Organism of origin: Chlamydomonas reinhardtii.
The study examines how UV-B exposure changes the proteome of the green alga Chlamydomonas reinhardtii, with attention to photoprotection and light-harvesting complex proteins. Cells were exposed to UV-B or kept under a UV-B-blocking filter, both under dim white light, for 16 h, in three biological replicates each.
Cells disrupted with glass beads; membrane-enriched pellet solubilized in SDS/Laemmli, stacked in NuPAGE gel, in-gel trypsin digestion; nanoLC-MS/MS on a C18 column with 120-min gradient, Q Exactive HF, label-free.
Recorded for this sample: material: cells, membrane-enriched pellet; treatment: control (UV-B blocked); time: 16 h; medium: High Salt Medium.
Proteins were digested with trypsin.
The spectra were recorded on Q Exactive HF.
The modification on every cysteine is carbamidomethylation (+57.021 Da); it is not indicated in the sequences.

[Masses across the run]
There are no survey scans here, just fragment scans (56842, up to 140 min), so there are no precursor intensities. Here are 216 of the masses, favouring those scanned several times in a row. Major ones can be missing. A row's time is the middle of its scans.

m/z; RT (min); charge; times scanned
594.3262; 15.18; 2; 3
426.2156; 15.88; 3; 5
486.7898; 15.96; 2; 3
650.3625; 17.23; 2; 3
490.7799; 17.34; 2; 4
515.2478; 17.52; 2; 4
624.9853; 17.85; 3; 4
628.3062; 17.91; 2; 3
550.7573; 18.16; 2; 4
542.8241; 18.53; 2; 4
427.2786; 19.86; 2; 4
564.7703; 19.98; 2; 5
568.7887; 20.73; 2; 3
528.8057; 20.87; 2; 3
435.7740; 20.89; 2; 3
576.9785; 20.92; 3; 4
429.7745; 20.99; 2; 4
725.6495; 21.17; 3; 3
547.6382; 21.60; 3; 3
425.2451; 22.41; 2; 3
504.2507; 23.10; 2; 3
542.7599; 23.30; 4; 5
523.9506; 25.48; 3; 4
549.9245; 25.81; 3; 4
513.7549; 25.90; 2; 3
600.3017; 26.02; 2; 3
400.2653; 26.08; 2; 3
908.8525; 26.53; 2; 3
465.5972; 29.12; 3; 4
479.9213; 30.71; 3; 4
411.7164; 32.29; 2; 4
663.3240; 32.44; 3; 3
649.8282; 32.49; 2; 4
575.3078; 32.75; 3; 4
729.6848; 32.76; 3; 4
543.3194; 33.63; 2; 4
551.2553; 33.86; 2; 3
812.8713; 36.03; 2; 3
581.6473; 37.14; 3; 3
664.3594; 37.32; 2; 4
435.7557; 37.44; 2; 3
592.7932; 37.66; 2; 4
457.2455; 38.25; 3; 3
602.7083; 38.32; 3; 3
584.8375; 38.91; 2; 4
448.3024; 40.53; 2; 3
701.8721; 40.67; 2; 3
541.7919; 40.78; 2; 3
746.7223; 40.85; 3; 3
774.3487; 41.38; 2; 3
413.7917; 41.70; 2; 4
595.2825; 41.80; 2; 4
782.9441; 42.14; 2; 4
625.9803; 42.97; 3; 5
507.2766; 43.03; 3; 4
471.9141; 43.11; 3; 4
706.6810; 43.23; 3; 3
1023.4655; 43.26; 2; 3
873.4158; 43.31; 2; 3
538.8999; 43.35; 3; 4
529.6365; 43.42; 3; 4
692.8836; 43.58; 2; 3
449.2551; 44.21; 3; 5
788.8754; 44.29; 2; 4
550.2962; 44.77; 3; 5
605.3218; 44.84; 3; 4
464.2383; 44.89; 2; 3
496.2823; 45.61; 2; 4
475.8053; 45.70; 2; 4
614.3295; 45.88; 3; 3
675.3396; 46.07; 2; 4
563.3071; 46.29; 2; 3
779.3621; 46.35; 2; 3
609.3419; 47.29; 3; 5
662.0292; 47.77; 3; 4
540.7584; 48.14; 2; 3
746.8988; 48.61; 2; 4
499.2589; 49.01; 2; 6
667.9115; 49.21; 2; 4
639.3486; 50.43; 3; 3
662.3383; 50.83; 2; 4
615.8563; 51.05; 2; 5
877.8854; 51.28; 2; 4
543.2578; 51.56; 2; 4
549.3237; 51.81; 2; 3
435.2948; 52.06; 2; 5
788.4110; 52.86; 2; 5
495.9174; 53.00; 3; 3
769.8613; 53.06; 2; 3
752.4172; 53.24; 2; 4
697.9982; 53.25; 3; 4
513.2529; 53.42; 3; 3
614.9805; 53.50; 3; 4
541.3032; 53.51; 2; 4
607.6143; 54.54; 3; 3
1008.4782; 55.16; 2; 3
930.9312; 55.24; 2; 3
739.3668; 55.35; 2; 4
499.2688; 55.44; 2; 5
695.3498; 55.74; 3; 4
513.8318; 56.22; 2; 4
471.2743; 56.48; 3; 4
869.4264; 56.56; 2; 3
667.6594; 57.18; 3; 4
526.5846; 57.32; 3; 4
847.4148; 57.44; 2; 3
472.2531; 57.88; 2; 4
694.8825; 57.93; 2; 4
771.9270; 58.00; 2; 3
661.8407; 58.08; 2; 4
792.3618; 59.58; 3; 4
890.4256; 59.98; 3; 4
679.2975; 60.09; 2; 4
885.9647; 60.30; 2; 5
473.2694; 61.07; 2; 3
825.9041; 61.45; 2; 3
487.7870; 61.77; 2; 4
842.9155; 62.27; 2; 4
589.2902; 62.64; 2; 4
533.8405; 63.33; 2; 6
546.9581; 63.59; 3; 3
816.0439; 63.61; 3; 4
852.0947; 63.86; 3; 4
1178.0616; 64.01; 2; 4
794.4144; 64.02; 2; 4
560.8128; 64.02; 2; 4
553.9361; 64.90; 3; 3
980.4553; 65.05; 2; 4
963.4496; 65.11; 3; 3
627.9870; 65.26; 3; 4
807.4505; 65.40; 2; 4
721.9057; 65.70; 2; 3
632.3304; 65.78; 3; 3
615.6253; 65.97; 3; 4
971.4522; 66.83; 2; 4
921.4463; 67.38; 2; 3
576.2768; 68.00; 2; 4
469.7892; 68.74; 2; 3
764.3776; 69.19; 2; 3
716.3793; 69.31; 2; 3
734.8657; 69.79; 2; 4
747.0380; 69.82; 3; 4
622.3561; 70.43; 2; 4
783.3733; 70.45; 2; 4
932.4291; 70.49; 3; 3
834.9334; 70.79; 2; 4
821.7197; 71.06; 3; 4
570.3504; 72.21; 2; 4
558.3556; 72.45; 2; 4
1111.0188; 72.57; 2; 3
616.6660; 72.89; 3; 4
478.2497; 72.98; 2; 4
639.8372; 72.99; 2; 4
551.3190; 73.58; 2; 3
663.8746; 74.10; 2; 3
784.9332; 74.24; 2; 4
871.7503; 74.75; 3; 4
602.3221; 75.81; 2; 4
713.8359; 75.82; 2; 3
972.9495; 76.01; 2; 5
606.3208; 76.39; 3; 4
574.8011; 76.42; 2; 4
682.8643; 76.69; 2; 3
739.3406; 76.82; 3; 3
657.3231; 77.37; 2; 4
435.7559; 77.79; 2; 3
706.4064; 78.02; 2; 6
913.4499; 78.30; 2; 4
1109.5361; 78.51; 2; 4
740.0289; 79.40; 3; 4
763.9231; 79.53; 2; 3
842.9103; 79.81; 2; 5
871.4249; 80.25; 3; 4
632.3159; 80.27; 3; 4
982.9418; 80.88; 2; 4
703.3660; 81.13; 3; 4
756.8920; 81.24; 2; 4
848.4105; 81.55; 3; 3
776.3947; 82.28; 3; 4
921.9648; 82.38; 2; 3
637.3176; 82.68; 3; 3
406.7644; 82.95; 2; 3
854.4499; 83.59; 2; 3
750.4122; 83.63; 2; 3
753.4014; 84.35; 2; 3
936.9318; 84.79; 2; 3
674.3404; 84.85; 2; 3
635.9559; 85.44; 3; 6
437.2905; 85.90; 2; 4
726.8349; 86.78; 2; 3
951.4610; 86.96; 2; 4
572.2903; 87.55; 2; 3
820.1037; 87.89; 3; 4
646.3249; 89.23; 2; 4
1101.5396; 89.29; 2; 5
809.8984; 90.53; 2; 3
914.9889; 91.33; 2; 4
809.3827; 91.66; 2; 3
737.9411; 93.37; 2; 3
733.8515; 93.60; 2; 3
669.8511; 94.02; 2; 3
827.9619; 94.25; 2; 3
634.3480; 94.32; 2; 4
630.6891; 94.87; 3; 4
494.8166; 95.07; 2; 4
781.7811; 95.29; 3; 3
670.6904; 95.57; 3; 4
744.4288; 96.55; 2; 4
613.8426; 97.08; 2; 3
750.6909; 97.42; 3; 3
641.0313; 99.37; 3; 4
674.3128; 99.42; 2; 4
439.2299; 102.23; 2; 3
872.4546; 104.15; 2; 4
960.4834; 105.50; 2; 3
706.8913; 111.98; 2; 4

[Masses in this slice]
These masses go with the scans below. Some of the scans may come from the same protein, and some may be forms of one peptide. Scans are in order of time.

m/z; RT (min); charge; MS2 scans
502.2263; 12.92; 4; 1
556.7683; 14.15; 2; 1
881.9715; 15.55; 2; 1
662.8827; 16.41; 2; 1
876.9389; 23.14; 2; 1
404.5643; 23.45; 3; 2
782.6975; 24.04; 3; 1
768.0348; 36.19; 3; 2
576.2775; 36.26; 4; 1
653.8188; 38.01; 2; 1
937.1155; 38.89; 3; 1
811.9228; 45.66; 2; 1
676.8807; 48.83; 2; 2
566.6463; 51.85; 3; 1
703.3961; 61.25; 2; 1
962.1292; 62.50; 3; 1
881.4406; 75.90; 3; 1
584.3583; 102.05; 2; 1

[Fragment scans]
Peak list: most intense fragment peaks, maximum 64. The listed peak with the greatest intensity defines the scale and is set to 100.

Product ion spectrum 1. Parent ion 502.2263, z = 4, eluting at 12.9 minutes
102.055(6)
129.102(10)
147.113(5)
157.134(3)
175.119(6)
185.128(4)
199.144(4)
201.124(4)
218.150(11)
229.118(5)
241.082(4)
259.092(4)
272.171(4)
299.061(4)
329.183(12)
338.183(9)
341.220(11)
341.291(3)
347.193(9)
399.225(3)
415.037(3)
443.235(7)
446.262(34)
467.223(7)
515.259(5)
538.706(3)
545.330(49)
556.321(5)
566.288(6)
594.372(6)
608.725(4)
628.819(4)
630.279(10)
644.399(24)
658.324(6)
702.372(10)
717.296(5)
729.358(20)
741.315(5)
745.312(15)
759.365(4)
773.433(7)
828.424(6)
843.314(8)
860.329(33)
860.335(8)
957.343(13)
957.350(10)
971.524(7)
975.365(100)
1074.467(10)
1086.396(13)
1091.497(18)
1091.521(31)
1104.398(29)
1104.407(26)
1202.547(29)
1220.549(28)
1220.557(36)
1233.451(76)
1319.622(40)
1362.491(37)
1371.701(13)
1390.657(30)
Identified fragments:
147.113 y1
218.150 y2
347.193 y3
446.262 y4
545.330 y5
644.399 y6
773.433 y7
515.259 b4
630.279 b5
745.312 b6
860.335 b7
975.365 b8
1104.407 b9
1233.451 b10
1362.491 b11
129.102 y1-H2O
201.124 y2-NH3
329.183 y3-H2O
443.235 y8-NH3(2+)
843.314 b7-NH3
957.350 b8-H2O
1086.396 b9-H2O
199.144 internal VV
229.118 internal EV
241.082 internal EE-H2O
259.092 internal EE
399.225 internal VVEA
102.055 Imm-E
Hits:
1) KRDDDDDDEEEVVVEAK (99%)

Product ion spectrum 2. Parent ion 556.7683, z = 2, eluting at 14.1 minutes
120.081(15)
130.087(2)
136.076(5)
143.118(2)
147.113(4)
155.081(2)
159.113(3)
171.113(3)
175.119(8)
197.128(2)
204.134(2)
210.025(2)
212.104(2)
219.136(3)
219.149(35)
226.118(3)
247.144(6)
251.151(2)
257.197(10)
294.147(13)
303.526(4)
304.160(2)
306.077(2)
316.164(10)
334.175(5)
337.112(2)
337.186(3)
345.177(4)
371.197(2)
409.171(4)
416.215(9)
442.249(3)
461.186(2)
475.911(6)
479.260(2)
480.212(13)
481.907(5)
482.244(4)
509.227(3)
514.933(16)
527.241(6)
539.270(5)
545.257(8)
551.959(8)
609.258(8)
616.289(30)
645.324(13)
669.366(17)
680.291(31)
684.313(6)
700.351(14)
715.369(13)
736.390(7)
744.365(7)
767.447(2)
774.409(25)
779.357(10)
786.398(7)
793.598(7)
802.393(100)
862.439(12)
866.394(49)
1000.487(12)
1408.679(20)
Identified fragments:
147.113 y1
294.147 y2
409.171 y3
480.212 y4
609.258 y5
680.291 y6
779.357 y7
866.394 y8
247.144 b2
334.175 b3
130.087 y1-NH3
345.177 y3-CH4SO
416.215 y4-CH4SO
545.257 y5-CH4SO
616.289 y6-CH4SO
802.393 y8-CH4SO
316.164 b3-H2O
219.149 a2
120.081 Imm-F
Hits:
1) FVSVAEADM(+15.99)K (99%)

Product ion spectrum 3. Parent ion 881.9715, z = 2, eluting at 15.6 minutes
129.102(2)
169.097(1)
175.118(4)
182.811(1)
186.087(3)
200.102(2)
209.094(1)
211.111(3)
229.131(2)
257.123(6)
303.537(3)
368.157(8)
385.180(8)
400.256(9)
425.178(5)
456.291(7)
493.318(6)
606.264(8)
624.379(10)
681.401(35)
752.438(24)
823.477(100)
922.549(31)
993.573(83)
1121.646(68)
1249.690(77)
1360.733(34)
Identified fragments:
175.118 y1
456.291 y4
624.379 y6
681.401 y7
752.438 y8
823.477 y9
922.549 y10
993.573 y11
1121.646 y12
1249.690 y13
186.087 b3
257.123 b4
385.180 b5
1360.733 y14-NH3
368.157 b5-NH3
229.131 a4
169.097 internal PA
200.102 internal AQ
Hits:
1) GGAAQQQQAVAAGPAPALR with an M+1 precursor (99%)

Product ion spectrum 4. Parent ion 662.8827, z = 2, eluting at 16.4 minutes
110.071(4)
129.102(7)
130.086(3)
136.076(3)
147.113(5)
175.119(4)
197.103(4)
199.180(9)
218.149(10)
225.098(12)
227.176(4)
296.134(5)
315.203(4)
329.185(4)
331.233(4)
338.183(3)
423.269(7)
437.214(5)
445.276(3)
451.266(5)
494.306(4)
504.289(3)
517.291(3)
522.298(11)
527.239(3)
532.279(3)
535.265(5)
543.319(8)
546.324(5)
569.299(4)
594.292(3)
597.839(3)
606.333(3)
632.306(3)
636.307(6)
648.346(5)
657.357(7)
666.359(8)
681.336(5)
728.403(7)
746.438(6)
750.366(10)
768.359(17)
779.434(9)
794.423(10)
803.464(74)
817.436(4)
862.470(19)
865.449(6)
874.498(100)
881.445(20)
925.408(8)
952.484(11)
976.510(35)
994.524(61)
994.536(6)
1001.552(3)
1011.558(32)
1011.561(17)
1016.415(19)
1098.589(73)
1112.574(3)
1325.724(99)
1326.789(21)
Identified fragments:
147.113 y1
218.149 y2
331.233 y3
445.276 y4
546.324 y5
746.438 y7
803.464 y8
874.498 y9
1011.558 y10
1098.589 y11
606.333 y12(2+)
227.176 b2
451.266 b4
522.298 b5
666.359 b7
779.434 b8
994.536 b10
129.102 y1-H2O
130.086 y1-NH3
504.289 b5-H2O
648.346 b7-H2O
862.470 b9-H2O
976.510 b10-H2O
199.180 a2
423.269 a4
494.306 a5
197.103 internal SH-CO
225.098 internal SH
296.134 internal SHA
338.183 internal ISH
110.071 Imm-H
Hits:
1) LISHAGSLTNLAK (99%)

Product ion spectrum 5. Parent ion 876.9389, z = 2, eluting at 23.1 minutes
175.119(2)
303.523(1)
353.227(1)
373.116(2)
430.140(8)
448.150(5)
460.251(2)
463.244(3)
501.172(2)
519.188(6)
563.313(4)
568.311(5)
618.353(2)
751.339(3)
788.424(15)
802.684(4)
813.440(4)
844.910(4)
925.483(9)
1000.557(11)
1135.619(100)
Identified fragments:
175.119 y1
460.251 y4
788.424 y8
925.483 y9
463.244 y9(2+)
1135.619 y11
568.311 y11(2+)
448.150 b5
519.188 b6
373.116 b4-H2O
430.140 b5-H2O
501.172 b6-H2O
Hits:
1) (+27.99)-M(+15.99)GGTGAVPLHGSLATPSR (35%)
2) something unlisted (65%)

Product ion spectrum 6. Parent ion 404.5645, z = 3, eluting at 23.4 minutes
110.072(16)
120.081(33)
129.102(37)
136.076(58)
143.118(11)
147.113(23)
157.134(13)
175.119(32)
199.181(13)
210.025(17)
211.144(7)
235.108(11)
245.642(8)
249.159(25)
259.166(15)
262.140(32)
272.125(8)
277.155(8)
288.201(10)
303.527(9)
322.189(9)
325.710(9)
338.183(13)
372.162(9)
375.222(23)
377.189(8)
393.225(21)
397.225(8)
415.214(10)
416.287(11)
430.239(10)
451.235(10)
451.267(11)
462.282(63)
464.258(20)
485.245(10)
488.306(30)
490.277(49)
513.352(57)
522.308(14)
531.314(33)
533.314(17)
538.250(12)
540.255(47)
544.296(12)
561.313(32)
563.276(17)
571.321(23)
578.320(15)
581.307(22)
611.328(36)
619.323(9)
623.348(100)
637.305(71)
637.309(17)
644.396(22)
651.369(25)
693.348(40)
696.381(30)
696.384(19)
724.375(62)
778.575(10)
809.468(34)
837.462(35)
Identified fragments:
147.113 y1
262.140 y2
375.222 y3
488.306 y4
651.369 y5
430.239 y7(2+)
490.277 b4
245.642 b4(2+)
561.313 b5
724.375 b6
837.462 b7
129.102 y1-H2O
462.282 a4
696.381 a6
809.468 a7
322.189 internal LHA
110.072 Imm-H
136.076 Imm-Y
Hits:
1) (-17.03)-QKLHAYLLDK (99%)

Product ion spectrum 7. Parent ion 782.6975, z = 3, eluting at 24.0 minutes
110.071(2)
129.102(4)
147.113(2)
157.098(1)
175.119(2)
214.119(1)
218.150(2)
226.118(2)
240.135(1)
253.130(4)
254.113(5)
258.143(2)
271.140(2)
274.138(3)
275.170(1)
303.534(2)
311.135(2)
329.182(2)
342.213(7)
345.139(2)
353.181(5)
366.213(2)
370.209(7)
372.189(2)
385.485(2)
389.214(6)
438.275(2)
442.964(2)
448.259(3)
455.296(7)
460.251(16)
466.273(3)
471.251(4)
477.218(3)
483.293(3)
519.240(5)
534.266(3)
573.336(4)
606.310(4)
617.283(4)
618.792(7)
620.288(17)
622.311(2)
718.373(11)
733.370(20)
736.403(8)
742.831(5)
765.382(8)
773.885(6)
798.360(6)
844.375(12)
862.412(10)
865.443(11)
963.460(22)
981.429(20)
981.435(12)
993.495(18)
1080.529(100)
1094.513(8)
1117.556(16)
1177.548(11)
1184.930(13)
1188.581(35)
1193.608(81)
Identified fragments:
147.113 y1
218.150 y2
519.240 y5
620.288 y6
733.370 y7
862.412 y8
963.460 y9
844.375 b8
981.429 b9
1094.513 b10
618.792 b12(2+)
742.831 b14(2+)
129.102 y1-H2O
329.182 y3-H2O
254.113 b2-H2O
311.135 b3-H2O
798.360 b15-H2O(2+)
240.135 internal GLS-H2O
258.143 internal GLS
110.071 Imm-H
Hits:
1) (+27.99)-DKGGLSEEHLAAM(+15.99)TEITGDEAK (85%)
2) something unlisted (15%)

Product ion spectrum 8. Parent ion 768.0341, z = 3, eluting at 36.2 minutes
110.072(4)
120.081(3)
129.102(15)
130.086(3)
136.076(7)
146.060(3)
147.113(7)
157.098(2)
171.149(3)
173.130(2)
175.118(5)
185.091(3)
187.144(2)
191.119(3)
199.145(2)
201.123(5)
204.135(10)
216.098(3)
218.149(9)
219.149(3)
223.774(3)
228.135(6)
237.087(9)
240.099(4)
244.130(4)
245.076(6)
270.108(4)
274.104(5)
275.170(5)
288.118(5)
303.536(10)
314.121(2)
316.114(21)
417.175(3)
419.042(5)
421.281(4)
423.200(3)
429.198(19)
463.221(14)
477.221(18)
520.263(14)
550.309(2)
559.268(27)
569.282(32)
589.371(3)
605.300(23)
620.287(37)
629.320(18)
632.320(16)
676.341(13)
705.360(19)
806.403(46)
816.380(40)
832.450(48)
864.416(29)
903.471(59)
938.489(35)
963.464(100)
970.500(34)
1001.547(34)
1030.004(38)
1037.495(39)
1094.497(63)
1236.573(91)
Compared with scan 7, this peptide measures about 43.99 Da lighter. Recurring here: that scan's y1, y2, y6 and y9.
Identified fragments:
147.113 y1
218.149 y2
620.287 y6
963.464 y9
1094.497 y10
1236.573 y12
1030.004 y20(2+)
244.130 b2
816.380 b8
477.221 b9(2+)
569.282 b11(2+)
129.102 y1-H2O
130.086 y1-NH3
201.123 y2-NH3
423.200 y8-NH3(2+)
228.135 internal GGL
245.076 internal DE
274.104 internal TGD
316.114 internal DEA
110.072 Imm-H
Hits:
1) DKGGLSEEHLAAMTEITGDEAK (90%)

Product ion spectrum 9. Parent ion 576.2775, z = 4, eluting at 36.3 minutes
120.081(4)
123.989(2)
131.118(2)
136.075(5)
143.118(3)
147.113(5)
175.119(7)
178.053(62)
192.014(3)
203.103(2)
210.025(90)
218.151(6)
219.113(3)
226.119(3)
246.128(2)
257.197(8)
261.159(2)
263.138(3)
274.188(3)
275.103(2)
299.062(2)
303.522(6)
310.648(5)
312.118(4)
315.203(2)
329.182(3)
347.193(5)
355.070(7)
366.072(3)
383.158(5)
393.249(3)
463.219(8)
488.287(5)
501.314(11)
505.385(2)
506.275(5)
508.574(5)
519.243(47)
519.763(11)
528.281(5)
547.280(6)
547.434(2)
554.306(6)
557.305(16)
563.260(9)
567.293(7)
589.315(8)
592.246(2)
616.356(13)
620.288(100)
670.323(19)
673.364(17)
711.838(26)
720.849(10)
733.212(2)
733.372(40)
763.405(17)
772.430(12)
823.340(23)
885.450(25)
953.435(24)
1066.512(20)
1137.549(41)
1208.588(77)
The same neutral mass as scan 8, at another charge and at about the same time. Recurring here: scan 8's y1, y2 and y6.
Identified fragments:
147.113 y1
218.151 y2
347.193 y3
519.243 y5
620.288 y6
310.648 y6(2+)
733.372 y7
953.435 b9
1066.512 b10
1137.549 b11
1208.588 b12
670.323 b13(2+)
720.849 b14(2+)
329.182 y3-H2O
226.119 b2-H2O
711.838 b14-H2O(2+)
Hits:
1) DKGGLSEEHLAAMTEITGDEAK (99%)

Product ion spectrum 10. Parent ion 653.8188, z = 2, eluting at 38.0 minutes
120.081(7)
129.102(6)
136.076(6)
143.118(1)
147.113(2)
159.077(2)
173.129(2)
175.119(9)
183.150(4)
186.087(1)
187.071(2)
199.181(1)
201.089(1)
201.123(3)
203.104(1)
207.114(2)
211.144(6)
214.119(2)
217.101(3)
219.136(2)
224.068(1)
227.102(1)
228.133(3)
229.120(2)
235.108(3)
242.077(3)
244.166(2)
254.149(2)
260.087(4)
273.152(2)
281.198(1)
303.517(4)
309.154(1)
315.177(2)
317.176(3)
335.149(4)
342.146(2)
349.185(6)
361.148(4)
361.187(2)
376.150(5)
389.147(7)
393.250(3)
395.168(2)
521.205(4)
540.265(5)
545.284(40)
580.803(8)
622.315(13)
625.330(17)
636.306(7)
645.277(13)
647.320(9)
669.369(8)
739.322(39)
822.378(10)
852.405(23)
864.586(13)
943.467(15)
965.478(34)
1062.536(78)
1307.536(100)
Identified fragments:
175.119 y1
335.149 y2
521.205 y4
739.322 y6
852.405 y7
965.478 y8
1062.536 y9
342.146 b3
217.101 a2
120.081 Imm-F
Hits:
1) M(+15.99)PPLIFAGECR (99%)

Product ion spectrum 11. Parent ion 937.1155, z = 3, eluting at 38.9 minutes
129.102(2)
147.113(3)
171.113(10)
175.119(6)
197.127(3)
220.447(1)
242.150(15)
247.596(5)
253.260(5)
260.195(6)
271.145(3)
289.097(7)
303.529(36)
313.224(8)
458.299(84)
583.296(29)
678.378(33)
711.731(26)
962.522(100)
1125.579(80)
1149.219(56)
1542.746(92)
Identified fragments:
147.113 y1
260.195 y2
458.299 y4
678.378 y6
962.522 y9
1125.579 y10
1542.746 y13
171.113 b2
242.150 b3
129.102 y1-H2O
289.097 internal CQ
Hits:
1) LGAVDCTVHQSVCQEYGVQGYPTIK (90%)

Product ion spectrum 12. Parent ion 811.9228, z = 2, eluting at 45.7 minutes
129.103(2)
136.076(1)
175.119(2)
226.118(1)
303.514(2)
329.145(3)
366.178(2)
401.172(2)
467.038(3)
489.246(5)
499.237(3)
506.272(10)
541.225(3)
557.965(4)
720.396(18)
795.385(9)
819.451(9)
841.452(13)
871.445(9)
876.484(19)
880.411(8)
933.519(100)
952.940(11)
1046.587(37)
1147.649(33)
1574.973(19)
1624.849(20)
Identified fragments:
175.119 y1
506.272 y4
720.396 y6
876.484 y8
933.519 y9
1046.587 y10
1147.649 y11
489.246 y4-NH3
329.145 b4-H2O
136.076 Imm-Y
Hits:
1) SASTETIGGVTLPAYR (90%)

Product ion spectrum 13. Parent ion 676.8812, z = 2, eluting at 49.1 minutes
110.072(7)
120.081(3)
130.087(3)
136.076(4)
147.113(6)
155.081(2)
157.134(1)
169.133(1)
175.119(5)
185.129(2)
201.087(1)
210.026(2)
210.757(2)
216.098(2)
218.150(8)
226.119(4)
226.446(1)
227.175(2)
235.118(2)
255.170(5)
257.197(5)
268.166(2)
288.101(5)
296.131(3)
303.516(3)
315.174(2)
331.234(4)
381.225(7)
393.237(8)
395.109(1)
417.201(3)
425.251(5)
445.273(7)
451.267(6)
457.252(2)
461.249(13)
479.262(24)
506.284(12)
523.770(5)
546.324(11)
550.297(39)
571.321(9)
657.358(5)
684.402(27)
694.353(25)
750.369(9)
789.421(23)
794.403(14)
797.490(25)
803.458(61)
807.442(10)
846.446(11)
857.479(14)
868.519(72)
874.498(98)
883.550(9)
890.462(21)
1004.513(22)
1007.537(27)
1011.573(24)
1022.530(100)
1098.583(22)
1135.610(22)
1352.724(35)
Against scan 4, this peptide measures about 28.00 Da heavier. Recurring here: scan 4's y1, y2, y3, y4, y5, y8, y9 and y11. Moved by the same mass: that scan's b2 to 255.170, b4 to 479.262, b5 to 550.297, b7 to 694.353, b8 to 807.442.
Identified fragments:
147.113 y1
218.150 y2
331.234 y3
445.273 y4
546.324 y5
803.458 y8
874.498 y9
506.284 y10(2+)
1098.583 y11
255.170 b2
479.262 b4
550.297 b5
694.353 b7
807.442 b8
1022.530 b10
1135.610 b11
130.087 y1-NH3
857.479 y9-NH3
461.249 b4-H2O
789.421 b8-H2O
890.462 b9-H2O
1004.513 b10-H2O
227.175 a2
451.267 a4
157.134 internal LA-CO
185.129 internal LA
216.098 internal TN
110.072 Imm-H
Hits:
1) (+27.99)-LISHAGSLTNLAK (90%)

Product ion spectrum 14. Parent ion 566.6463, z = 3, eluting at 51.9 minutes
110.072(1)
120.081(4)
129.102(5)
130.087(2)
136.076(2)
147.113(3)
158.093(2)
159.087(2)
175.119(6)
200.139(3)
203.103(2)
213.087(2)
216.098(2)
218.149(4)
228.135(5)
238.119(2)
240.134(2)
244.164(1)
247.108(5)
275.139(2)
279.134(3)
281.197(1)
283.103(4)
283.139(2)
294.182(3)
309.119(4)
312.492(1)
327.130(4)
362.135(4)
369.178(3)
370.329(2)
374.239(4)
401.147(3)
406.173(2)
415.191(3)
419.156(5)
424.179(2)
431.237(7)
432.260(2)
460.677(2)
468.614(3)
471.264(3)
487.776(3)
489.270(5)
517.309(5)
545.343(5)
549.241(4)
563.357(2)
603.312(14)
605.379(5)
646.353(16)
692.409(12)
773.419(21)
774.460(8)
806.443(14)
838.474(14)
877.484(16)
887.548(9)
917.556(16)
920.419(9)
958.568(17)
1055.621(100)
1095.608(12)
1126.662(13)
Identified fragments:
147.113 y1
218.149 y2
517.309 y4
646.353 y5
774.460 y6
887.548 y7
958.568 y8
1055.621 y9
1126.662 y10
129.102 y1-H2O
130.087 y1-NH3
200.139 y2-H2O
213.087 b2-H2O
327.130 b3-H2O
203.103 a2
216.098 internal TN
228.135 internal NL
240.134 internal APA
283.139 internal NAP
Hits:
1) ETNLNAPAIKEWLAK (99%)

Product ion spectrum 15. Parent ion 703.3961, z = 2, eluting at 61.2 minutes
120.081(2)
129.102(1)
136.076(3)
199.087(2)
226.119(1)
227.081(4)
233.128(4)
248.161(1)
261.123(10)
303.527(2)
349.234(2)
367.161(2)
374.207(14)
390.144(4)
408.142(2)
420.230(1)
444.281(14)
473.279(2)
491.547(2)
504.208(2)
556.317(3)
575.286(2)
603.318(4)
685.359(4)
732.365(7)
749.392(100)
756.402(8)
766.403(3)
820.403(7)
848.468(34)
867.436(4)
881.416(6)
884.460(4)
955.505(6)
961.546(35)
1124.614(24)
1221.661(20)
Identified fragments:
749.392 y6
848.468 y7
961.546 y8
1124.614 y9
1221.661 y10
732.365 y6-NH3
233.128 internal PY-CO
261.123 internal PY
374.207 internal LPY
473.279 internal PYLV
575.286 internal PSYNI
136.076 Imm-Y
Hits:
1) ALPYLVPSYNIR (90%)

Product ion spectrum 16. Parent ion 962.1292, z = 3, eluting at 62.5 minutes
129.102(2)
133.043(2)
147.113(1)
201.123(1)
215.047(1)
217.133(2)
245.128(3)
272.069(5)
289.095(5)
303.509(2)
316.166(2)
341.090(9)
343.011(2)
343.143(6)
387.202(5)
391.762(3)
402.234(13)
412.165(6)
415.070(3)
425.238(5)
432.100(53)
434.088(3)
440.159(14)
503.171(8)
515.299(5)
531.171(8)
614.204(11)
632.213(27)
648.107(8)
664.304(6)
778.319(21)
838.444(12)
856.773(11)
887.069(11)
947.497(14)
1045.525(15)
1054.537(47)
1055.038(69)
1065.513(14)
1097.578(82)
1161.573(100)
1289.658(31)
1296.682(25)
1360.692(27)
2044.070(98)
Identified fragments:
147.113 y1
402.234 y4
664.304 y6
1161.573 y11
1289.658 y12
1360.692 y13
838.444 y16(2+)
1054.537 y20(2+)
289.095 b2
129.102 y1-H2O
1097.578 y11-CH4SO
2044.070 y20-CH4SO
1045.525 y20-H2O(2+)
272.069 b2-NH3
432.100 b3-NH3
531.171 b4-NH3
632.213 b5-NH3
133.043 a1
201.123 internal VT
217.133 internal PF-CO
245.128 internal PF
316.166 internal PFA
387.202 internal PFAA
515.299 internal PFAAK
1055.038 y20(2+) iso1
Hits:
1) CQCVTQPFSTPFAAKPVVTTM(+15.99)DGPTK (90%)

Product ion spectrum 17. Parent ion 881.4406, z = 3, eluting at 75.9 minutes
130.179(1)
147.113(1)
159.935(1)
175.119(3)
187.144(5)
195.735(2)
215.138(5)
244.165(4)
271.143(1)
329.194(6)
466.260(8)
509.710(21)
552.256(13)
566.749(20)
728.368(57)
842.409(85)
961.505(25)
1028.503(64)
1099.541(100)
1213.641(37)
Identified fragments:
175.119 y1
329.194 y3
728.368 y7
842.409 y8
1028.503 y10
1099.541 y11
509.710 b9(2+)
Hits:
1) VSDKM(+15.99)DPNDIVSLIASVNPSNTPGR (90%)

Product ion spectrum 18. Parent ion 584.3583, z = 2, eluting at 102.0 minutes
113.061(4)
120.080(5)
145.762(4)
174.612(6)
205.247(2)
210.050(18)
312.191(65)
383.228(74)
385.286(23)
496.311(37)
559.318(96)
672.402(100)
Identified fragments:
672.402 y6
496.311 b5
312.191 internal LTP
383.228 internal LTPA
Hits:
1) LLTPAGAGRRR (60%)
2) something unlisted (40%)

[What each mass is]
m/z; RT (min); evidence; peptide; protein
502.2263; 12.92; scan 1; KRDDDDDDEEEVVVEAK; Nucleolar protein 56 (A0A2K3D4E7)
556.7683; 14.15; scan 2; FVSVAEADM(+15.99)K; Nucleolar protein 56 (A0A2K3D4E7)
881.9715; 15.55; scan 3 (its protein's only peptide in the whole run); GGAAQQQQAVAAGPAPALR with an M+1 precursor; non-specific serine/threonine protein kinase (A0A2K3CTH4) (rests on one peptide)
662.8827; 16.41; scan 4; LISHAGSLTNLAK; Nucleolar protein 56 (A0A2K3D4E7)
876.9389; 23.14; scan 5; (+27.99)-M(+15.99)GGTGAVPLHGSLATPSR (only a guess); protein disulfide-isomerase (A8IHI1), if the peptide is right
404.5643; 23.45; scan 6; (-17.03)-QKLHAYLLDK; Nucleolar protein 56 (A0A2K3D4E7)
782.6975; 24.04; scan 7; (+27.99)-DKGGLSEEHLAAM(+15.99)TEITGDEAK; Nucleolar protein 56 (A0A2K3D4E7)
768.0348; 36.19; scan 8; DKGGLSEEHLAAMTEITGDEAK; Nucleolar protein 56 (A0A2K3D4E7)
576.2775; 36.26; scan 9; DKGGLSEEHLAAMTEITGDEAK; Nucleolar protein 56 (A0A2K3D4E7)
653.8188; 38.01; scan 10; M(+15.99)PPLIFAGECR; Phospho-2-dehydro-3-deoxyheptonate aldolase (A8J6Q7)
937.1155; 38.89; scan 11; LGAVDCTVHQSVCQEYGVQGYPTIK; protein disulfide-isomerase (A8IHI1)
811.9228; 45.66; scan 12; SASTETIGGVTLPAYR; Phospho-2-dehydro-3-deoxyheptonate aldolase (A8J6Q7)
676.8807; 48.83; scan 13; (+27.99)-LISHAGSLTNLAK; Nucleolar protein 56 (A0A2K3D4E7)
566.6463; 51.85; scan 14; ETNLNAPAIKEWLAK; 30S ribosomal protein S16, chloroplastic (A8JDN8)
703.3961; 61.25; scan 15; ALPYLVPSYNIR; Sbp
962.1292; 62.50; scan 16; CQCVTQPFSTPFAAKPVVTTM(+15.99)DGPTK; Pherophorin-C1 protein (Q3HTK6)
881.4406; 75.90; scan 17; VSDKM(+15.99)DPNDIVSLIASVNPSNTPGR; Phospho-2-dehydro-3-deoxyheptonate aldolase (A8J6Q7)
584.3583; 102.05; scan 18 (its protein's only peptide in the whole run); LLTPAGAGRRR (uncertain); Uncharacterized protein (A0A2K3DKS2), if the peptide is right (rests on one peptide)

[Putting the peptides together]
- Scans 1, 2, 4, 6, 7, 8, 9 and 13: 5 peptides of Nucleolar protein 56 (CHLRE_12g525200v5, A0A2K3D4E7). These scans cover residues 135-144, 221-242, 281-290, 310-322 and 455-471 of its 503 residues.
- Scans 10, 12 and 17: 3 peptides of Phospho-2-dehydro-3-deoxyheptonate aldolase (CHLRE_17g726750v5, A8J6Q7). These scans cover residues 84-94, 165-180 and 338-362 of its 502 residues.